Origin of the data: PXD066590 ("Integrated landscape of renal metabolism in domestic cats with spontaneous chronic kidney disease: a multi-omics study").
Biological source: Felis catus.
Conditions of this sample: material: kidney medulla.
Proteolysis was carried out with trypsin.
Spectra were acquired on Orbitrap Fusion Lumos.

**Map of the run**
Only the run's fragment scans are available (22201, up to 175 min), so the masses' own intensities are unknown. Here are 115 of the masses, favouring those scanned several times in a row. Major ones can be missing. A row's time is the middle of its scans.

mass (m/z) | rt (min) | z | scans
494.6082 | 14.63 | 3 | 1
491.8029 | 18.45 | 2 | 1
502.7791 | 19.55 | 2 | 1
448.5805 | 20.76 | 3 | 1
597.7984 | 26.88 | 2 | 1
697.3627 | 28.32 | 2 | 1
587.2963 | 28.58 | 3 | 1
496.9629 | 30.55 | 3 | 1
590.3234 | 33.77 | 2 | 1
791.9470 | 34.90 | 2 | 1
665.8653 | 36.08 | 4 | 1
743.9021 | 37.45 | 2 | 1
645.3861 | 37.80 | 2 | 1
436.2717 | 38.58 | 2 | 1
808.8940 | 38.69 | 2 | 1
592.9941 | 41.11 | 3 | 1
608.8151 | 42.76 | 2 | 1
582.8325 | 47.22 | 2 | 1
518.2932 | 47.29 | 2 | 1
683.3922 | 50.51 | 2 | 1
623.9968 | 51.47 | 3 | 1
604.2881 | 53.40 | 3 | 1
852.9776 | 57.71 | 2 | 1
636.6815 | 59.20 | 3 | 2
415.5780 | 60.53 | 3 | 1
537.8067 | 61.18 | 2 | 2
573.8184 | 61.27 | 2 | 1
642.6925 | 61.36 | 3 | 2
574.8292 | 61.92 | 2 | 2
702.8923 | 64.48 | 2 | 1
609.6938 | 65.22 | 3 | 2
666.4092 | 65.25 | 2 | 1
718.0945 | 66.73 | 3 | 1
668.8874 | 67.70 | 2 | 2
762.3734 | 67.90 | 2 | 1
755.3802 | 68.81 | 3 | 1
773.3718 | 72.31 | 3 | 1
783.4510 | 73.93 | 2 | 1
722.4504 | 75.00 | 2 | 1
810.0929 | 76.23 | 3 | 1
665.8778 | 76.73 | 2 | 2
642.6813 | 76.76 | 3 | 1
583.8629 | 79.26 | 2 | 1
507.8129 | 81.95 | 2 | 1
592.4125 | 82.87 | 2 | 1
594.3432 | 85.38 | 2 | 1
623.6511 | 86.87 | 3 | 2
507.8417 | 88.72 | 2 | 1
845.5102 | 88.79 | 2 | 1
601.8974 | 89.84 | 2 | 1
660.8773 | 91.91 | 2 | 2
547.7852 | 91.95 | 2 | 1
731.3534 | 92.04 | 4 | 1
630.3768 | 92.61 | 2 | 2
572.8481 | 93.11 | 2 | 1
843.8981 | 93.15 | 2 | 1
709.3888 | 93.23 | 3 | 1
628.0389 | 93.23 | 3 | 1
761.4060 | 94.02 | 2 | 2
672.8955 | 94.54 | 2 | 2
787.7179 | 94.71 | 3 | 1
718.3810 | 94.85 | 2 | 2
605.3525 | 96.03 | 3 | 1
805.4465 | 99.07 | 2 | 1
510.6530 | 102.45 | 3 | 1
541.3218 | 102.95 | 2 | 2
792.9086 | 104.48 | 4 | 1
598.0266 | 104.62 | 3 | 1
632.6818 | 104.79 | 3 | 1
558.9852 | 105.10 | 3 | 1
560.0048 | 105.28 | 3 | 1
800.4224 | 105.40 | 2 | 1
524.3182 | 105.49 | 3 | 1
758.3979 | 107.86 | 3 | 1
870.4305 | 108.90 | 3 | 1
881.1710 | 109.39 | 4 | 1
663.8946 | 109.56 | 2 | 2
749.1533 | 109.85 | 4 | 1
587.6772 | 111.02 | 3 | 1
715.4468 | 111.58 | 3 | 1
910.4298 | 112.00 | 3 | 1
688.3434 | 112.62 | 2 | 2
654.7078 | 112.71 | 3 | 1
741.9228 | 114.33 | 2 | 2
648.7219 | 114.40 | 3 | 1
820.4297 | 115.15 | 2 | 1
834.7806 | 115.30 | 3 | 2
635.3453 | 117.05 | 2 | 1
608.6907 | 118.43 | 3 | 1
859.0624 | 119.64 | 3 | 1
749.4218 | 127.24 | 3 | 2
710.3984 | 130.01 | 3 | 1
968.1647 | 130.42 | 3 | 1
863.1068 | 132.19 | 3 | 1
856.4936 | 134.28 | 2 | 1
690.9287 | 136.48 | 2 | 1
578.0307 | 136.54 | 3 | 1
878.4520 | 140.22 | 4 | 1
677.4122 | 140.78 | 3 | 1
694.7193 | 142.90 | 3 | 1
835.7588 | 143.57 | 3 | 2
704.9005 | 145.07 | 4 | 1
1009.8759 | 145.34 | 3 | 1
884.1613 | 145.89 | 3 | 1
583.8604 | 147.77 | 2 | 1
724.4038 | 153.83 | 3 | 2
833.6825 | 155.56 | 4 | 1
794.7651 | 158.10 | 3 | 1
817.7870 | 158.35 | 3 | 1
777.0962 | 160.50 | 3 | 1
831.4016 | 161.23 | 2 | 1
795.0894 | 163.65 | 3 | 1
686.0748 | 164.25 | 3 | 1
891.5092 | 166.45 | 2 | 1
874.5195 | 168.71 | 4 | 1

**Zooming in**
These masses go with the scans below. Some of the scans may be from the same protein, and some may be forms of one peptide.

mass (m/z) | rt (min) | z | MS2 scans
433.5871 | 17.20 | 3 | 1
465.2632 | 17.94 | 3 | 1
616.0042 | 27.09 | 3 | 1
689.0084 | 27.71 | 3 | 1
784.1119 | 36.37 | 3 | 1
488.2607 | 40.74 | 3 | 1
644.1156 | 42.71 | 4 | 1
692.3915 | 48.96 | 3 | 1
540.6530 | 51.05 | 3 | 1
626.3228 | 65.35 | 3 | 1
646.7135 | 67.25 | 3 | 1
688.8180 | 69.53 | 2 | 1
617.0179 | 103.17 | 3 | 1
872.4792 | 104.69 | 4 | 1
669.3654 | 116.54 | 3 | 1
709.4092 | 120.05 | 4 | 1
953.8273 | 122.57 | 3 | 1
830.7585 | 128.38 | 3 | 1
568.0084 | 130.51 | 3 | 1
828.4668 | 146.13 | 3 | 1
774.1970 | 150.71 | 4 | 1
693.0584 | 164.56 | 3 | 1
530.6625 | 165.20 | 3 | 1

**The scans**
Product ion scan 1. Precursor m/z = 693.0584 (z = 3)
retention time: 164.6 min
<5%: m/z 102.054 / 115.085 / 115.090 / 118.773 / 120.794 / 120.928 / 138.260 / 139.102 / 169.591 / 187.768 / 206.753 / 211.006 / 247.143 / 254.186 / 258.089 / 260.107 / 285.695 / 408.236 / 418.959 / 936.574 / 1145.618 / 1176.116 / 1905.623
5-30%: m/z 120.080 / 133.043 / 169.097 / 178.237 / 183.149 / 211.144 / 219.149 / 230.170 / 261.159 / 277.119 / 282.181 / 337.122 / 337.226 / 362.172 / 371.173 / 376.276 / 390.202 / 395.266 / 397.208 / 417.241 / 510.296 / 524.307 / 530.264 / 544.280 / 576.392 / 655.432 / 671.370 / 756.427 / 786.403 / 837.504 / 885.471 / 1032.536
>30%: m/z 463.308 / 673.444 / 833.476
Call: VFDPALLEFLVC(cam)PLSK(tmt), probability 0.99
Protein: Protein preY, mitochondrial (PYURF, A0ABI7ZAL7)
Explained peaks:
102.05: immonium E
120.08: immonium F
133.04: immonium C(cam)
169.10: int(PA)
183.15: int(PL-CO)
211.14: int(PL)
219.15: a2
230.17: intact tag
247.14: b2
258.09: int(C(cam)P)
260.11: int(VC(cam))
261.16: int(FL)
277.12: int(EF)
282.18: int(PAL)
337.23: y4++
362.17: b3
371.17: int(C(cam)PL)
376.28: y1
390.20: int(LEF)
395.27: int(PALL)
397.21: int(DPAL)
408.24: y5-H2O++
417.24: y5++
463.31: y2
524.31: int(PALLE)
530.26: b5
576.39: y3
655.43: y4-H2O
673.44: y4
756.43: b7
833.48: y5
885.47: b8
1032.54: b9
1145.62: b10

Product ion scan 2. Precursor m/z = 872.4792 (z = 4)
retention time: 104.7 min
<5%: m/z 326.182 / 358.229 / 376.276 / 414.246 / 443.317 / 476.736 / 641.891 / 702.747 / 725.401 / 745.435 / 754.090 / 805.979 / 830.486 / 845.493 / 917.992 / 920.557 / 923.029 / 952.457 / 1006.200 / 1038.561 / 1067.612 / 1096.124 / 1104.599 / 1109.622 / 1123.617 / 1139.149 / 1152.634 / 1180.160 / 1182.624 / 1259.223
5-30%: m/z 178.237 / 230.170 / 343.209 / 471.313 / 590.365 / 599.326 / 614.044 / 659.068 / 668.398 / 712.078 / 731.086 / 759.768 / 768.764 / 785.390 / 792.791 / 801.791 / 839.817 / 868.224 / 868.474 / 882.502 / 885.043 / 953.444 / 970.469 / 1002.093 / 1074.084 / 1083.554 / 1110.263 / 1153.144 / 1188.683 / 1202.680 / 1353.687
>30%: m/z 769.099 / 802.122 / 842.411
Call: (tmt)-AGIPK(tmt)EEVK(tmt)EAYMGNVLQGGEGQAPAR, probability 0.99
Protein: Acetyl-CoA acetyltransferase, mitochondrial (ACAT1, A0ABI7XE45)
Explained peaks:
230.17: intact tag
326.18: y3-NH3
343.21: y3
358.23: b2
414.25: y4
443.32: a3
471.31: b3
476.74: y10-H2O++
590.37: b10+++
599.33: y6
614.04: b11+++
641.89: b8++
668.40: b12+++
712.08: b13+++
731.09: b14+++
769.10: b15+++
785.39: y8
802.12: b16+++
839.82: b17+++
842.41: y9
868.22: precursor-NH3++++
868.47: precursor-NH3++++ isotope
882.50: b18+++
885.04: b10++
920.56: b11++
952.46: y10-H2O
953.44: y10-NH3
970.47: y10
1002.09: b12++
1006.20: y24+++
1067.61: b13++
1083.55: y11
1096.12: b14++
1153.14: b15++
1182.62: y12
1202.68: b16++
1259.22: b17++
1353.69: y14

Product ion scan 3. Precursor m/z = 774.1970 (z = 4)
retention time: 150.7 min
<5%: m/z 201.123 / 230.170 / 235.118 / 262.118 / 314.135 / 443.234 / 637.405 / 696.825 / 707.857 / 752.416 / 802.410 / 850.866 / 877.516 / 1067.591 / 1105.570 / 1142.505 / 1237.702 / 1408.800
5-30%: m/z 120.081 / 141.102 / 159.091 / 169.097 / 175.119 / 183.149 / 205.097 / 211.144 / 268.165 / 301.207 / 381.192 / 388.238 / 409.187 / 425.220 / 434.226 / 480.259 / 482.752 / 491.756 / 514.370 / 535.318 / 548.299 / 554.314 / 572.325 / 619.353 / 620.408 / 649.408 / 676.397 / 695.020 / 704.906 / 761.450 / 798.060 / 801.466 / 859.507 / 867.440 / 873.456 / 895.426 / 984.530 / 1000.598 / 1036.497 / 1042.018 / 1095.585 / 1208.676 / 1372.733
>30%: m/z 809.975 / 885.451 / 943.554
Call: (tmt)-ASPSPTDPIIPAVPIGPPPAGFRDILLR, probability 0.90
Protein: pyruvate carboxylase (PC, A0ABI8ASF2)
Explained peaks:
120.08: immonium F
141.10: int(PA-CO)
169.10: int(PA)
175.12: y1
183.15: int(PI-CO)
205.10: int(GF)
211.14: int(PI)
230.17: intact tag
268.17: int(PAV)
301.21: b1
314.14: int(PTD)
388.24: b2
514.37: y4
554.31: b4-H2O
572.33: b4
619.35: y11-NH3++
676.40: y12++
704.91: y13++
752.42: b6-H2O
761.45: y14++
801.47: y15-NH3++
809.98: y15++
859.51: y16++
867.44: b7-H2O
885.45: b7
943.55: y18++
1067.59: a9
1095.59: b9
1208.68: b10
1237.70: y11-NH3
1408.80: y13

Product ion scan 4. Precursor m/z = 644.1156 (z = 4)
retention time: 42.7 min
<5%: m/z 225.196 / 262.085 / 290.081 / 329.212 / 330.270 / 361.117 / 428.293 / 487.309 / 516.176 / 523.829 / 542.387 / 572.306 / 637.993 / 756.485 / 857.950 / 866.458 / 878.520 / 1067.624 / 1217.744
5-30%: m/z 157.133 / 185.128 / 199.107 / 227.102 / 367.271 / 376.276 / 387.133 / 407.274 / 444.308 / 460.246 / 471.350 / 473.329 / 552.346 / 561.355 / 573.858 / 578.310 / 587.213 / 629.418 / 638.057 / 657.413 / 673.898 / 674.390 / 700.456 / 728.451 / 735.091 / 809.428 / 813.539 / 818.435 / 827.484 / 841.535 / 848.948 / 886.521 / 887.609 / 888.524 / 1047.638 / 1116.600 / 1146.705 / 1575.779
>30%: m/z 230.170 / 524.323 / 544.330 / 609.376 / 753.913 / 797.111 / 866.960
Call: AIGEK(tmt)LPEC(cam)EAVC(cam)GK(tmt)PK(tmt), probability 0.99
Protein: Haptoglobin (E3UTY9)
Explained peaks:
157.13: a2
185.13: b2
199.11: int(PE-CO)
227.10: int(PE)
230.17: intact tag
262.09: int(EC(cam)-CO)
290.08: int(EC(cam))
361.12: int(C(cam)EA)
376.28: y1
387.13: int(PEC(cam))
444.31: y4++
471.35: int(K(tmt)L)
473.33: y2
487.31: int(EK(tmt))
516.18: int(PEC(cam)E)
524.32: y5++
544.33: int(GEK(tmt))
573.86: y6++
578.31: y11+++
587.21: int(PEC(cam)EA)
609.38: y7++
657.41: int(IGEK(tmt))
673.90: y8++
674.39: int(VC(cam)GK(tmt))
700.46: a5
728.45: b5
735.09: y13+++
753.91: y9++
797.11: y15+++
809.43: y10-H2O++
813.54: a6
818.44: y10++
841.54: b6
857.95: y11-H2O++
866.96: y11++
887.61: y4
1047.64: y5
1067.62: b8
1146.71: y6
1217.74: y7

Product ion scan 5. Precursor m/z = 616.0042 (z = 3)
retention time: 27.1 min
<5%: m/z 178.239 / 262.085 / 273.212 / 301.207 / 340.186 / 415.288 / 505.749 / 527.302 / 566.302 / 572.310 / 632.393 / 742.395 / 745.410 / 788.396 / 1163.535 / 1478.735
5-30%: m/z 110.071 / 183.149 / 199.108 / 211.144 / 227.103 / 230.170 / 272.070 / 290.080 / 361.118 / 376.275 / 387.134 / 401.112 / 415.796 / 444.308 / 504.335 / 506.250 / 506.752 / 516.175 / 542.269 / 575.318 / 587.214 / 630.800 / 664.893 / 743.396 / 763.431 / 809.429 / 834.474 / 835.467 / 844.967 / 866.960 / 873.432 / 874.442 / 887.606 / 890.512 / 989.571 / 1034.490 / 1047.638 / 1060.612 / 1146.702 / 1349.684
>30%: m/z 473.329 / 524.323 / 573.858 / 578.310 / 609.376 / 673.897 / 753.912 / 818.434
Relative to scan 4, this peptide measures about 727.44 Da lighter. Recurring here: scan 4's y6, y6++, y7++, y8++, y9++, y10++, y11++ and y11+++. Shifted by that mass: that scan's b8 to 340.19 (b3 here).
Call: LPEC(cam)EAVC(cam)GK(tmt)PK(tmt), probability 0.99
Protein: Haptoglobin (E3UTY9)
Explained peaks:
183.15: a2
199.11: int(PE-CO)
211.14: b2
227.10: int(PE)
230.17: intact tag
262.09: int(EC(cam)-CO)
272.07: int(EC(cam)-H2O)
290.08: int(EC(cam))
340.19: b3
361.12: int(C(cam)EA)
376.28: y1
387.13: int(PEC(cam))
415.29: int(GK(tmt))
415.80: y3++
444.31: y4++
473.33: y2
516.18: int(PEC(cam)E)
524.32: y5++
573.86: y6++
575.32: int(C(cam)GK(tmt))
578.31: y11+++
587.21: int(PEC(cam)EA)
609.38: y7++
664.89: y8-H2O++
673.90: y8++
753.91: y9++
809.43: y10-H2O++
818.43: y10++
866.96: y11++
887.61: y4
1047.64: y5
1146.70: y6

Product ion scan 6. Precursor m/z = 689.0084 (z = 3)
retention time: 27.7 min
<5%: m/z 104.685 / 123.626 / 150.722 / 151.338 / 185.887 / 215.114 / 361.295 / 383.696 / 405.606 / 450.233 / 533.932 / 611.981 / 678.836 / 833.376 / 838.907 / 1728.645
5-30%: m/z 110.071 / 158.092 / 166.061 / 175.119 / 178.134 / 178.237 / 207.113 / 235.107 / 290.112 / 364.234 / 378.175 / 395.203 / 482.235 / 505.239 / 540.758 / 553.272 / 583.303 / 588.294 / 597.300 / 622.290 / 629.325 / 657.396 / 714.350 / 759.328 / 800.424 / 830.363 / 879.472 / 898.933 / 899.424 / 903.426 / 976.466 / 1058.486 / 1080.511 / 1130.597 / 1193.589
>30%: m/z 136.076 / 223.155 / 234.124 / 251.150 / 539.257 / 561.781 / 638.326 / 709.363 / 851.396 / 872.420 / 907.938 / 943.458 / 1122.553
Call: LHITREEQDAYAVGSYGR, probability 0.99
Protein: Acetyl-CoA acetyltransferase, mitochondrial (ACAT1, A0ABI7XE45)
Explained peaks:
110.07: immonium H
136.08: immonium Y
158.09: y1-NH3
175.12: y1
207.11: int(AY-CO)
215.11: y2-NH3
223.16: a2
235.11: int(AY)
251.15: b2
364.23: b3
378.18: y3-NH3
395.20: y3
482.24: y4
539.26: y5
553.27: b9-NH3++
561.78: b9++
588.29: b10-H2O++
597.30: b10++
638.33: y6
678.84: b11++
709.36: y7
714.35: b12++
851.40: y15++
872.42: y8
879.47: b7
898.93: y16-H2O++
899.42: y16-NH3++
907.94: y16++
943.46: y9
976.47: y17++
1058.49: y10
1122.55: b9
1193.59: b10

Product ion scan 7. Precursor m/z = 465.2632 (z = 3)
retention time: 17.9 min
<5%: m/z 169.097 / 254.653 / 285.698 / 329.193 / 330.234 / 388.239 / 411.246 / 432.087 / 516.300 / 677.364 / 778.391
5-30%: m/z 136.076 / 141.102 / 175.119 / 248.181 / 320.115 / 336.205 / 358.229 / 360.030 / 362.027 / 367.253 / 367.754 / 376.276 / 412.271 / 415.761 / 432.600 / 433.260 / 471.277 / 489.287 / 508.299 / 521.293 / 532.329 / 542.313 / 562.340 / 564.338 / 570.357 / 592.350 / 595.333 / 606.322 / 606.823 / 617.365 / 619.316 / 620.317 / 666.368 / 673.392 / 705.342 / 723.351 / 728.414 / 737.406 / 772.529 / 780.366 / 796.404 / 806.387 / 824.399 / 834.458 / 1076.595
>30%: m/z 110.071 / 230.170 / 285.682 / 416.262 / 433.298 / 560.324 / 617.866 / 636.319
Call: (tmt)-ASTAPAASPHVR, probability 0.99
Protein: pyruvate carboxylase (PC, A0ABI8ASF2)
Explained peaks:
110.07: immonium H
175.12: y1
230.17: intact tag
254.65: y4++
388.24: b2
411.25: y3
471.28: b3-H2O
489.29: b3
508.30: y4
532.33: a4
542.31: b4-H2O
560.32: b4
595.33: y5
666.37: y6
728.41: b6
737.41: y7
834.46: y8

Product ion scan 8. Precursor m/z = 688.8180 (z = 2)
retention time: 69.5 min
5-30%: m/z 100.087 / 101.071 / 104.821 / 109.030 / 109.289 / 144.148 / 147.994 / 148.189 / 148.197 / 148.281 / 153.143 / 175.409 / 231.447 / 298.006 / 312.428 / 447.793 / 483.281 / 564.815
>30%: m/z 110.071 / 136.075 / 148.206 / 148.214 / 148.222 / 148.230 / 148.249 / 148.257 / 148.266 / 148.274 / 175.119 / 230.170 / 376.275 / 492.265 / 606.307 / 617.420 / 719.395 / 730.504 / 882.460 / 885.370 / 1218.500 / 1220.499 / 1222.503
Call: (tmt)-FDNLYC(cam)C(cam)R, probability 0.98
Protein: S-adenosyl-L-homocysteine hydrolase NAD binding domain-containing protein (AHCYL2, A0ABI7WU73)
Explained peaks:
136.08: immonium Y
175.12: y1
230.17: intact tag
492.27: b2
606.31: b3
719.40: b4
882.46: b5
885.37: y6

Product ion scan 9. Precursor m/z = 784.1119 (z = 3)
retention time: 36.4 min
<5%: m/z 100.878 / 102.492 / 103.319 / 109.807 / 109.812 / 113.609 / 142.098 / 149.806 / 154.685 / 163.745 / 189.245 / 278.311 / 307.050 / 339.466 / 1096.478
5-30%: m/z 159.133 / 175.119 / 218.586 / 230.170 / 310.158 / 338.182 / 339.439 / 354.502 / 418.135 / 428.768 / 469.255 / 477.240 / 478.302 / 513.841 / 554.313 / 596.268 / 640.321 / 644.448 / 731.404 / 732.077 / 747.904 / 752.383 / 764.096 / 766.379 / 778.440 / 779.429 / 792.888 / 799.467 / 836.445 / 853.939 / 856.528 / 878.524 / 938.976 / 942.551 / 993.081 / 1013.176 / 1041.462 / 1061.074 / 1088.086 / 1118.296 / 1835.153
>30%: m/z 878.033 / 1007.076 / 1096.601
Call: (tmt)-GK(tmt)PDVVVK(tmt)EDEEYR, probability 0.99
Protein: Acetyl-CoA acetyltransferase, mitochondrial (ACAT1, A0ABI7XE45)
Explained peaks:
175.12: y1
230.17: intact tag
338.18: y2
428.77: b4++
478.30: b5++
596.27: y4
640.32: y8-NH3++
644.45: b2
747.90: y10++
778.44: precursor-NH3+++
853.94: y12++
856.53: b4
878.03: b10++
942.55: b11++
1007.08: b12++

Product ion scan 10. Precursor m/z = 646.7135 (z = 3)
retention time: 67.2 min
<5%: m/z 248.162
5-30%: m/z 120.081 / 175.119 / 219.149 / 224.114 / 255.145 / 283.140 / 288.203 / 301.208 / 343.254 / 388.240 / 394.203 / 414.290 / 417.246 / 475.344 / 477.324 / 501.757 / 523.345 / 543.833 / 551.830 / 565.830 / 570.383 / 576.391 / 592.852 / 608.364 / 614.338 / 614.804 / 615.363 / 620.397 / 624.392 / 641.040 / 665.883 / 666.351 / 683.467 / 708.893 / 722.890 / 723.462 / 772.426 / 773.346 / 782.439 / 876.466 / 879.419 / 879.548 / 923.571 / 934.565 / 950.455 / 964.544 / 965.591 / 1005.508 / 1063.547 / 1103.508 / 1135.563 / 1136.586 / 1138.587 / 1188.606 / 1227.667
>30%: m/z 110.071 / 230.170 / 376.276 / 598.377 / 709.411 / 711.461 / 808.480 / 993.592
Call: (tmt)-ASPLLPANHVTMTK(tmt), probability 0.99
Protein: isoleucine--tRNA ligase (IARS2, A0ABI7W322)
Explained peaks:
110.07: immonium H
230.17: intact tag
283.14: int(PAN)
301.21: b1
376.28: y1
388.24: b2
477.32: y2
565.83: b9++
570.38: a4
598.38: b4
608.36: y3
614.34: y9++
615.36: b10++
641.04: precursor-NH3+++
665.88: b11++
683.47: a5
709.41: y4
711.46: b5
722.89: b12-NH3++
808.48: y5
879.55: b7
993.59: b8
1227.67: y9

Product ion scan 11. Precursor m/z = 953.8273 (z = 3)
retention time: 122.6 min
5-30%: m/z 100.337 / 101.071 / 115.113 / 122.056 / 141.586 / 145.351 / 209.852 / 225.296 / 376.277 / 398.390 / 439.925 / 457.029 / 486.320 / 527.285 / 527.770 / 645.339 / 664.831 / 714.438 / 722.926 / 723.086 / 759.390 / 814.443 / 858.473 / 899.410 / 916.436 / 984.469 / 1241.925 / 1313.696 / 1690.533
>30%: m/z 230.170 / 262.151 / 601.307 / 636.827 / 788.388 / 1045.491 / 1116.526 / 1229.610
Call: QK(tmt)EVNENFAIDLIAEQPVSGADSR, probability 0.90
Protein: NADH dehydrogenase [ubiquinone] iron-sulfur protein 6, mitochondrial (NDUFS6, A0ABI7VNU6)
Explained peaks:
101.07: a1
230.17: intact tag
262.15: y2
486.32: b2
527.29: b7-H2O++
527.77: b7-NH3++
601.31: b8-NH3++
636.83: b9-NH3++
645.34: b9++
714.44: b4
759.39: b11++
788.39: y8
899.41: y9-NH3
916.44: y9
1045.49: y10
1116.53: y11
1229.61: y12

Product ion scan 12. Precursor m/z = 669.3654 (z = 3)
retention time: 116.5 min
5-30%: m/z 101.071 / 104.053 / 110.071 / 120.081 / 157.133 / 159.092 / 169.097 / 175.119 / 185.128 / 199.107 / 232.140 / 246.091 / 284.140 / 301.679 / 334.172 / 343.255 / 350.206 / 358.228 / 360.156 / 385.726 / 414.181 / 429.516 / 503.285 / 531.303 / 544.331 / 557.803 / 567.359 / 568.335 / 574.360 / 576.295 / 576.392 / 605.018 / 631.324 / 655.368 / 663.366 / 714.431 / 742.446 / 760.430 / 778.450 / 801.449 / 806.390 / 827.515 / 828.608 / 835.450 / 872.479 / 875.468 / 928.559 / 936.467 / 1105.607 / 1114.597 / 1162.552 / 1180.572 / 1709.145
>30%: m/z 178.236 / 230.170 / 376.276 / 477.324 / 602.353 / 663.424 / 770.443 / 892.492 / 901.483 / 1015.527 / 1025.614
Call: (tmt)-LC(cam)VPAMNVNDSVTK(tmt), probability 0.99
Protein: S-adenosyl-L-homocysteine hydrolase NAD binding domain-containing protein (AHCYL2, A0ABI7WU73)
Explained peaks:
104.05: immonium M
169.10: int(PA)
230.17: intact tag
246.09: int(MN)
343.26: b1
376.28: y1
414.18: int(PAMN)
477.32: y2
503.29: b2
574.36: a3
576.39: y3
602.35: b3
663.37: precursor-H2O+++
663.42: y4
742.45: a5
770.44: b5
778.45: y5
875.47: y6-NH3
892.49: y6
901.48: b6
1015.53: b7
1105.61: y8
1114.60: b8

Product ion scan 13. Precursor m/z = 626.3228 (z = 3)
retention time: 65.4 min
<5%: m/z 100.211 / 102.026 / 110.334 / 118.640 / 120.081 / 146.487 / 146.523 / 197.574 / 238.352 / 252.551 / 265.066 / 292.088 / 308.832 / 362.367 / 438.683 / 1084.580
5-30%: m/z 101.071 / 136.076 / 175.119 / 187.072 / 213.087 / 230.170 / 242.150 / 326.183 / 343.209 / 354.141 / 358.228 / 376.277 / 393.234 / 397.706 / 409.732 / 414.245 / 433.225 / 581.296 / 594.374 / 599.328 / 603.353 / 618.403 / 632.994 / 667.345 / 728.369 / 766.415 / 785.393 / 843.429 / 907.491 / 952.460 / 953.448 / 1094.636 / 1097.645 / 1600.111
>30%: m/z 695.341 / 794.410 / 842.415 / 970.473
Compared with scan 2, this peptide measures about 1609.94 Da lighter. Recurring here: that scan's y3, y4, y6, y8, y9 and y10.
Call: (tmt)-YMGNVLQGGEGQAPAR, probability 0.99
Protein: Acetyl-CoA acetyltransferase, mitochondrial (ACAT1, A0ABI7XE45)
Explained peaks:
101.07: immonium Q
136.08: immonium Y
175.12: y1
187.07: int(GE)
230.17: intact tag
242.15: int(LQ)
326.18: y3-NH3
343.21: y3
393.23: b1
414.25: y4
581.30: b3
599.33: y6
667.35: a4
695.34: b4
728.37: y7
766.42: a5
785.39: y8
794.41: b5
842.42: y9
907.49: b6
952.46: y10-H2O
953.45: y10-NH3
970.47: y10

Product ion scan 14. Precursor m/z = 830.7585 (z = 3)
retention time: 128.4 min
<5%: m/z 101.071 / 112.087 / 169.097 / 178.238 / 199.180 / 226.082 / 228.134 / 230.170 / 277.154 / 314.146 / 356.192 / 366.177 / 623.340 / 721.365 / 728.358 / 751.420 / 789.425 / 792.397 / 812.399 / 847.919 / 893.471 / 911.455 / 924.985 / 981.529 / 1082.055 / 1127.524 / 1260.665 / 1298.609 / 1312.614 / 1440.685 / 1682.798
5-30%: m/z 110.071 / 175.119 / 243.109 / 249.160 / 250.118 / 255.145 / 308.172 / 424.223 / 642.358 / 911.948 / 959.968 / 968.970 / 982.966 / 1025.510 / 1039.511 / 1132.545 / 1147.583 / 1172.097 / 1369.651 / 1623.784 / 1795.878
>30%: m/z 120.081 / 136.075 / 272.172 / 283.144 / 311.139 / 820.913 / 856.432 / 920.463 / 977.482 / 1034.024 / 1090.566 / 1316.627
Call: (tmt)-C(cam)VHWDQASARPRGPEIEPR, probability 0.60
Protein: Amine oxidase domain-containing protein (SMOX, A0ABI7XNQ8), if the peptide is right
Explained peaks:
101.07: immonium Q
110.07: immonium H
112.09: immonium R-NH3
175.12: y1
230.17: intact tag
255.15: y2-NH3
272.17: y2
812.40: b4
1260.67: y11-NH3
1440.69: b10

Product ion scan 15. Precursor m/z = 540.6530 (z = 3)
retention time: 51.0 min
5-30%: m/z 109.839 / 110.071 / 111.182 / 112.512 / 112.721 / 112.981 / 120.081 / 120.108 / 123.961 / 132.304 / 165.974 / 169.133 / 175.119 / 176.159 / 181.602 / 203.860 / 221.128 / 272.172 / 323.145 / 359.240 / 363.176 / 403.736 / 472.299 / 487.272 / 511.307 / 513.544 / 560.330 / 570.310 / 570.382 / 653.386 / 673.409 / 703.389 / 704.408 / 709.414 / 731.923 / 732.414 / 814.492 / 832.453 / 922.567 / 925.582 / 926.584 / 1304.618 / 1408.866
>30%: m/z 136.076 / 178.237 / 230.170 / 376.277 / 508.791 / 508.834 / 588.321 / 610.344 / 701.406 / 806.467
Call: (tmt)-EQTLLPVNHALR, probability 0.99
Protein: Myotubularin phosphatase domain-containing protein (MTMR6, A0ABI7ZQK7)
Explained peaks:
110.07: immonium H
175.12: y1
230.17: intact tag
323.15: int(NHA)
359.24: y3
403.74: y7++
487.27: b2
560.33: a3
570.31: b3-H2O
588.32: b3
610.34: y5
673.41: a4
701.41: b4
709.41: y6
806.47: y7
814.49: b5

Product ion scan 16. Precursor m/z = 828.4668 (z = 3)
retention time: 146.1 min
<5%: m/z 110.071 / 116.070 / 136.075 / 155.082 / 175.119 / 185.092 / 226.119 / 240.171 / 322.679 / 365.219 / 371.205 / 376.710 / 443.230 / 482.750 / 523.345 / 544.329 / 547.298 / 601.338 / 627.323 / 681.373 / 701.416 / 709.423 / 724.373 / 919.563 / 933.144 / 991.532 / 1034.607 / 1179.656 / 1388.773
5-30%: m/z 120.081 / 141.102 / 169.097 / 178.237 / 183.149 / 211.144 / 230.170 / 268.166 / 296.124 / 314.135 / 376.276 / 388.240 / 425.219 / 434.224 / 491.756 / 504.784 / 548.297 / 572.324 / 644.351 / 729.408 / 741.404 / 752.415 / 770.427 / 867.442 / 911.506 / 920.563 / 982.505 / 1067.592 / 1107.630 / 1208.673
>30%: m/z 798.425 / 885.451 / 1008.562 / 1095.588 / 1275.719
Against scan 3, this peptide measures about 610.38 Da lighter. Recurring here: scan 3's b2, b4, b7, b9, b10 and y1. Moved by the same mass, divided by the ion's charge: scan 3's y12++ to 371.21 (y7++ here), y13 to 798.43 (y8 here), y15++ to 504.78 (y10++ here).
Call: (tmt)-ASPSPTDPIIPAVPIGPPPAGFR, probability 0.99
Protein: pyruvate carboxylase (PC, A0ABI8ASF2)
Explained peaks:
120.08: immonium F
141.10: int(PA-CO)
155.08: int(GP)
169.10: int(PA)
175.12: y1
183.15: int(PI-CO)
185.09: int(SP)
211.14: int(PI)
226.12: int(PAG)
230.17: intact tag
268.17: int(PAV)
296.12: int(PTD-H2O)
314.14: int(PTD)
322.68: y6++
365.22: int(PAVP)
371.21: y7++
388.24: b2
504.78: y10++
544.33: a4
547.30: y5
572.32: b4
627.32: y6-NH3
644.35: y6
724.37: y7-NH3
741.40: y7
752.42: b6-H2O
770.43: b6
798.43: y8
867.44: b7-H2O
885.45: b7
911.51: y9
982.51: b8
991.53: y10-NH3
1008.56: y10
1067.59: a9
1095.59: b9
1107.63: y11
1208.67: b10
1275.72: y13

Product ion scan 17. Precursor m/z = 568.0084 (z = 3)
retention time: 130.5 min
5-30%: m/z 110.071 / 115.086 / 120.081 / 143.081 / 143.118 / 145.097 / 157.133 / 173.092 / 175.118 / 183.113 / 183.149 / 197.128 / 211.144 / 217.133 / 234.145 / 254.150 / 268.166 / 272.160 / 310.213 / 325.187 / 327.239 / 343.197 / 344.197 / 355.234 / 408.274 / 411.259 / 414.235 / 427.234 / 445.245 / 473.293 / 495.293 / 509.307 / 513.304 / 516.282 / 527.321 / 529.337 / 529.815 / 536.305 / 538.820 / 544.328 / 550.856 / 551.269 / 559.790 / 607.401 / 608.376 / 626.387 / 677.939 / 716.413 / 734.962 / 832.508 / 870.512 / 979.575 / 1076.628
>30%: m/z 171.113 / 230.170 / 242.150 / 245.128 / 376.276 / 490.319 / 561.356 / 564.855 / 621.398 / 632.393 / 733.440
Call: VAALTGLPFVTAANK(tmt), probability 0.99
Protein: Fumarate hydratase, mitochondrial (FH, A0ABI7WHS5)
Explained peaks:
115.09: int(AA-CO)
120.08: immonium F
143.08: int(AA)
143.12: a2
145.10: int(TA-CO)
171.11: b2
173.09: int(TA)
183.15: int(LP-CO)
211.14: int(LP)
217.13: int(PF-CO)
230.17: intact tag
242.15: b3
245.13: int(PF)
254.15: int(LTG-H2O)
268.17: int(GLP)
272.16: int(LTG)
327.24: a4
343.20: int(ALTG)
344.20: int(PFV)
355.23: b4
376.28: y1
445.25: int(PFVT)
473.29: y2-NH3
490.32: y2
495.29: b6-H2O
513.30: b6
516.28: int(PFVTA)
529.82: y8-H2O++
538.82: y8++
544.33: y3-NH3
561.36: y3
608.38: b7-H2O
626.39: b7
632.39: y4
716.41: y5-NH3
733.44: y5
832.51: y6
870.51: b9
979.58: y7
1076.63: y8

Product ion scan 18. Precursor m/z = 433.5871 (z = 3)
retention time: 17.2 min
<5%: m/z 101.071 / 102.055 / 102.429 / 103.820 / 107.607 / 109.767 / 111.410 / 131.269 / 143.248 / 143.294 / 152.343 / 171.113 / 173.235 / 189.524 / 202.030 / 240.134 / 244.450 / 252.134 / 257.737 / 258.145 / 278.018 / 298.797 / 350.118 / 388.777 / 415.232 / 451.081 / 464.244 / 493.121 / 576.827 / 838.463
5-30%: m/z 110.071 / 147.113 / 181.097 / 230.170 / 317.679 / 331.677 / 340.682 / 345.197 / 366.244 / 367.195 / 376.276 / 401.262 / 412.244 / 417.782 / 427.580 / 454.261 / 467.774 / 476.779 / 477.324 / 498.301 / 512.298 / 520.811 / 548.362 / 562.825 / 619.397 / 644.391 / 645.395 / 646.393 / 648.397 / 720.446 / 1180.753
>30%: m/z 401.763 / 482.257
Call: (tmt)-DHPTAATK(tmt), probability 0.99
Protein: pyruvate carboxylase (PC, A0ABI8ASF2)
Explained peaks:
110.07: immonium H
230.17: intact tag
331.68: b4-H2O++
340.68: b4++
345.20: b1
367.20: b5-H2O++
376.28: y1
427.58: precursor-H2O+++
454.26: a2
464.24: b2-H2O
477.32: y2
482.26: b2
548.36: y3
619.40: y4
720.45: y5

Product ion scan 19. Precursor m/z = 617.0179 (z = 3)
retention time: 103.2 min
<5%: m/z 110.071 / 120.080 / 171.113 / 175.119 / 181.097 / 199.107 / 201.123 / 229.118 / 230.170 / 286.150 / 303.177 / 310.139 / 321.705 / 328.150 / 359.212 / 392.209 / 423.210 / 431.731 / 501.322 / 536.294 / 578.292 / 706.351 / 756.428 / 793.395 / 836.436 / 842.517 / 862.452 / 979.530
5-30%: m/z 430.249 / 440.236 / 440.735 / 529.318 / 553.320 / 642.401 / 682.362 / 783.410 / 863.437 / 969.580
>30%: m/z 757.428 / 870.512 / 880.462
Call: (tmt)-EAVLDIVPTEIHQR, probability 0.99
Protein: Fructose-1,6-bisphosphatase 1 (FBP1, A0ABI7WF20)
Explained peaks:
110.07: immonium H
171.11: int(AV)
175.12: y1
181.10: int(PT-H2O)
199.11: int(PT)
201.12: int(LD-CO)
229.12: int(LD)
230.17: intact tag
286.15: y2-NH3
303.18: y2
310.14: int(PTE-H2O)
328.15: int(PTE)
359.21: b1
392.21: y6++
423.21: y3-NH3
430.25: b2
431.73: y7-H2O++
440.24: y3
440.74: y7++
501.32: a3
529.32: b3
536.29: y4-NH3
553.32: y4
578.29: int(PTEIH)
642.40: b4
682.36: y5
706.35: int(PTEIHQ)
757.43: b5
783.41: y6
842.52: a6
862.45: y7-H2O
863.44: y7-NH3
870.51: b6
880.46: y7
969.58: b7
979.53: y8

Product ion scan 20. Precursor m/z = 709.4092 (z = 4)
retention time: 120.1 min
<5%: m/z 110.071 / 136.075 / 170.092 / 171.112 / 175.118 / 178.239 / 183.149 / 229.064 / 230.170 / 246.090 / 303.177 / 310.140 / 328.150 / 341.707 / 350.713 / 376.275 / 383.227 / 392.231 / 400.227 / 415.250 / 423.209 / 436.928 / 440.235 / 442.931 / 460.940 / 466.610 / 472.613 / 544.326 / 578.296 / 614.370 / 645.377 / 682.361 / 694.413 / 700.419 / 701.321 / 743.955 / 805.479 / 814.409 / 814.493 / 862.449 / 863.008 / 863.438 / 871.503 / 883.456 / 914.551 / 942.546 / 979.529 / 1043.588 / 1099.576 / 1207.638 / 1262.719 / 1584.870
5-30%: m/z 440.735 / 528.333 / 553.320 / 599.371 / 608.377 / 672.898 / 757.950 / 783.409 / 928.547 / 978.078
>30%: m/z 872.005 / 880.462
Compared with scan 19, this peptide measures about 985.58 Da heavier. The peaks in common include scan 19's y2, y3, y4, y5, y6, y7, y7++ and y8.
Call: (tmt)-AGGLATTGK(tmt)EAVLDIVPTEIHQR, probability 0.99
Protein: Fructose-1,6-bisphosphatase 1 (FBP1, A0ABI7WF20)
Explained peaks:
110.07: immonium H
171.11: int(GL)
175.12: y1
230.17: intact tag
303.18: y2
310.14: int(PTE-H2O)
328.15: int(PTE)
415.25: b3
423.21: y3-NH3
440.24: y3
440.74: y7++
528.33: b4
544.33: int(GK(tmt)E)
553.32: y4
578.30: int(PTEIH)
599.37: b5
608.38: b9++
645.38: int(TGK(tmt)E)
672.90: b10++
682.36: y5
700.42: b6
757.95: b12++
783.41: y6
805.48: b13-H2O++
814.49: b13++
862.45: y7-H2O
863.44: y7-NH3
872.01: b14++
880.46: y7
928.55: b15++
978.08: b16++
979.53: y8
1207.64: y10

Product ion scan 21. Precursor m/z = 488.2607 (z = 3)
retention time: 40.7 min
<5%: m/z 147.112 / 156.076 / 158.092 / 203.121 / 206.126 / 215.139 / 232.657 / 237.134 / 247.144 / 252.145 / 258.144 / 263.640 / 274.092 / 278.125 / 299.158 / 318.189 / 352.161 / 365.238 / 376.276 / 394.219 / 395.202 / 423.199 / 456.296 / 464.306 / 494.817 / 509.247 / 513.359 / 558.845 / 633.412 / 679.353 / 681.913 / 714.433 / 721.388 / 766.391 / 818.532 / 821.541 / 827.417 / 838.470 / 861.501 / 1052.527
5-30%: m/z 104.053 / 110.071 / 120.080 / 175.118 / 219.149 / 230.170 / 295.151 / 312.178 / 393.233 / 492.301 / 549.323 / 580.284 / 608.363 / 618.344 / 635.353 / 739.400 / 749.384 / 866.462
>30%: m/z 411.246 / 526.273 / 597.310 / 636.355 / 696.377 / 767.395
Call: (tmt)-YVGSMVADVHR, probability 0.99
Protein: Fructose-1,6-bisphosphatase 1 (FBP1, A0ABI7WF20)
Explained peaks:
104.05: immonium M
110.07: immonium H
158.09: y1-NH3
175.12: y1
206.13: y3++
230.17: intact tag
237.13: int(VH)
263.64: y4++
295.15: y2-NH3
299.16: y5++
312.18: y2
352.16: int(DVH)
365.24: a1
393.23: b1
394.22: y3-NH3
411.25: y3
423.20: int(ADVH)
464.31: a2
492.30: b2
509.25: y4-NH3
526.27: y4
549.32: b3
580.28: y5-NH3
597.31: y5
608.36: a4
618.34: b4-H2O
636.36: b4
679.35: y6-NH3
696.38: y6
739.40: a5
749.38: b5-H2O
767.40: b5
827.42: y7
838.47: a6
866.46: b6
1052.53: b8

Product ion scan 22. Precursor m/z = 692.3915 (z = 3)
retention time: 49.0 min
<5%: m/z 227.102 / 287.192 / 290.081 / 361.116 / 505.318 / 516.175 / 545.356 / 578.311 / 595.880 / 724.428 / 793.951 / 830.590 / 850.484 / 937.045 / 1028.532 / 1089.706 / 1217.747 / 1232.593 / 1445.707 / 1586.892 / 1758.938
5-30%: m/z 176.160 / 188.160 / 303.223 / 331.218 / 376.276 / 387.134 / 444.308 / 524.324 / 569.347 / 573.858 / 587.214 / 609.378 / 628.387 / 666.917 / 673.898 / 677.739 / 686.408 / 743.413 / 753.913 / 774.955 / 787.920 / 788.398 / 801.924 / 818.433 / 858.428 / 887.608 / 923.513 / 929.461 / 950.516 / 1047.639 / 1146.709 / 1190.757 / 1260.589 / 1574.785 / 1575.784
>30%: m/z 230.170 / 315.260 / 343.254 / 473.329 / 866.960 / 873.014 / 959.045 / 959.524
Relative to scan 5, this peptide measures about 229.16 Da heavier. Recurring here: that scan's y6, y6++, y7++, y8++, y9++, y10++, y11++ and y11+++. Shifted by that mass: that scan's b3 to 569.35.
Call: (tmt)-LPEC(cam)EAVC(cam)GK(tmt)PK(tmt), probability 0.99
Protein: Haptoglobin (E3UTY9)
Explained peaks:
227.10: int(PE)
230.17: intact tag
290.08: int(EC(cam))
315.26: a1
343.25: b1
361.12: int(C(cam)EA)
376.28: y1
387.13: int(PEC(cam))
444.31: y4++
473.33: y2
516.18: int(PEC(cam)E)
524.32: y5++
569.35: b3
573.86: y6++
578.31: y11+++
587.21: int(PEC(cam)EA)
609.38: y7++
673.90: y8++
753.91: y9++
801.92: b10++
818.43: y10++
830.59: y3
858.43: b5
866.96: y11++
887.61: y4
929.46: b6
1028.53: b7
1047.64: y5
1146.71: y6
1217.75: y7
Likely also present: (tmt)-TPVTDAATGAVK(tmt)EK(tmt), charge 3, m/z 692.42; its peaks: y2 505.32, b4 628.39, b5 743.41, y6 1089.71, y7 1190.76

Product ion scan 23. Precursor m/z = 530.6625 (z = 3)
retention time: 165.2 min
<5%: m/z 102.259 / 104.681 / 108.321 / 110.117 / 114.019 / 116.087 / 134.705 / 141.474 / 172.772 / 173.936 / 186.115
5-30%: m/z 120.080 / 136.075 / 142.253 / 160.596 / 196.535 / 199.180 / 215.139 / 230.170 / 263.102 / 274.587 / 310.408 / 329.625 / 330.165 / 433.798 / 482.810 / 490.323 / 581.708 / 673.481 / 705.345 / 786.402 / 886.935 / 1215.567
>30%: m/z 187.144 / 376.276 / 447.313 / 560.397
Call: TLDFIDVLLLAK(tmt), probability 0.99
Protein: Docosahexaenoic acid omega-hydroxylase CYP4F3-like (LOC123382514, A0ABI8AIV5)
Explained peaks:
120.08: immonium F
187.14: a2
215.14: b2
230.17: intact tag
263.10: int(DF)
330.17: b3
376.28: y1
447.31: y2
560.40: y3
673.48: y4
705.35: b6
786.40: b7-H2O

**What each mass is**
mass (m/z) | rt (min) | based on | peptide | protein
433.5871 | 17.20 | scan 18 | (tmt)-DHPTAATK(tmt) | pyruvate carboxylase (A0ABI8ASF2)
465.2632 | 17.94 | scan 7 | (tmt)-ASTAPAASPHVR | pyruvate carboxylase (A0ABI8ASF2)
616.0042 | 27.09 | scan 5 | LPEC(cam)EAVC(cam)GK(tmt)PK(tmt) | Haptoglobin (E3UTY9)
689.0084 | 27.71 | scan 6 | LHITREEQDAYAVGSYGR | ACAT1
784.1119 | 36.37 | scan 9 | (tmt)-GK(tmt)PDVVVK(tmt)EDEEYR | ACAT1
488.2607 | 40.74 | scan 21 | (tmt)-YVGSMVADVHR | FBP1
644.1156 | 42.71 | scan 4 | AIGEK(tmt)LPEC(cam)EAVC(cam)GK(tmt)PK(tmt) | Haptoglobin (E3UTY9)
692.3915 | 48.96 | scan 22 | (tmt)-LPEC(cam)EAVC(cam)GK(tmt)PK(tmt) | Haptoglobin (E3UTY9)
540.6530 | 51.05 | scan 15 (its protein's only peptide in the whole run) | (tmt)-EQTLLPVNHALR | MTMR6 (rests on one peptide)
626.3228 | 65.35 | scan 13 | (tmt)-YMGNVLQGGEGQAPAR | ACAT1
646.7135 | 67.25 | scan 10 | (tmt)-ASPLLPANHVTMTK(tmt) | IARS2
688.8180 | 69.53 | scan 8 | (tmt)-FDNLYC(cam)C(cam)R | AHCYL2
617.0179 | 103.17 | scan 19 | (tmt)-EAVLDIVPTEIHQR | FBP1
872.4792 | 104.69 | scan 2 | (tmt)-AGIPK(tmt)EEVK(tmt)EAYMGNVLQGGEGQAPAR | ACAT1
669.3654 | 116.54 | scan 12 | (tmt)-LC(cam)VPAMNVNDSVTK(tmt) | AHCYL2
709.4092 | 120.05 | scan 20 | (tmt)-AGGLATTGK(tmt)EAVLDIVPTEIHQR | FBP1
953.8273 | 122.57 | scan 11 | QK(tmt)EVNENFAIDLIAEQPVSGADSR | NDUFS6
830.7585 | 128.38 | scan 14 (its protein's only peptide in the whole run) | (tmt)-C(cam)VHWDQASARPRGPEIEPR (uncertain) | SMOX, if the peptide is right (rests on one peptide)
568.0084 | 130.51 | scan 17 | VAALTGLPFVTAANK(tmt) | Fumarate hydratase, mitochondrial (A0ABI7WHS5)
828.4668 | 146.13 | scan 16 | (tmt)-ASPSPTDPIIPAVPIGPPPAGFR | pyruvate carboxylase (A0ABI8ASF2)
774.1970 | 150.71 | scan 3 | (tmt)-ASPSPTDPIIPAVPIGPPPAGFRDILLR | pyruvate carboxylase (A0ABI8ASF2)
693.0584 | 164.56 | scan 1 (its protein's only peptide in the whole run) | VFDPALLEFLVC(cam)PLSK(tmt) | PYURF (rests on one peptide)
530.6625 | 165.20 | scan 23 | TLDFIDVLLLAK(tmt) | Docosahexaenoic acid omega-hydroxylase CYP4F3-like (A0ABI8AIV5)

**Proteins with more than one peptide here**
- Scans 2, 6, 9 and 13: 4 peptides of Acetyl-CoA acetyltransferase, mitochondrial (ACAT1, A0ABI7XE45). These scans cover residues 79-105, 204-221 and 244-257 of its 427 residues.
- Scans 3, 7, 16 and 18: 4 peptides of pyruvate carboxylase (PC, A0ABI8ASF2). These scans cover residues 84-95, 500-507 and 585-612 of its 1243 residues.
- Scans 4, 5 and 22: 2 peptides of Haptoglobin (E3UTY9). These scans cover residues 78-94 of its 347 residues.
- Scans 8 and 12: 2 peptides of S-adenosyl-L-homocysteine hydrolase NAD binding domain-containing protein (AHCYL2, A0ABI7WU73). These scans cover residues 250-263 and 266-273 of its 509 residues.
- Scans 19, 20 and 21: 3 peptides of Fructose-1,6-bisphosphatase 1 (FBP1, A0ABI7WF20). These scans cover residues 245-255 and 292-314 of its 338 residues.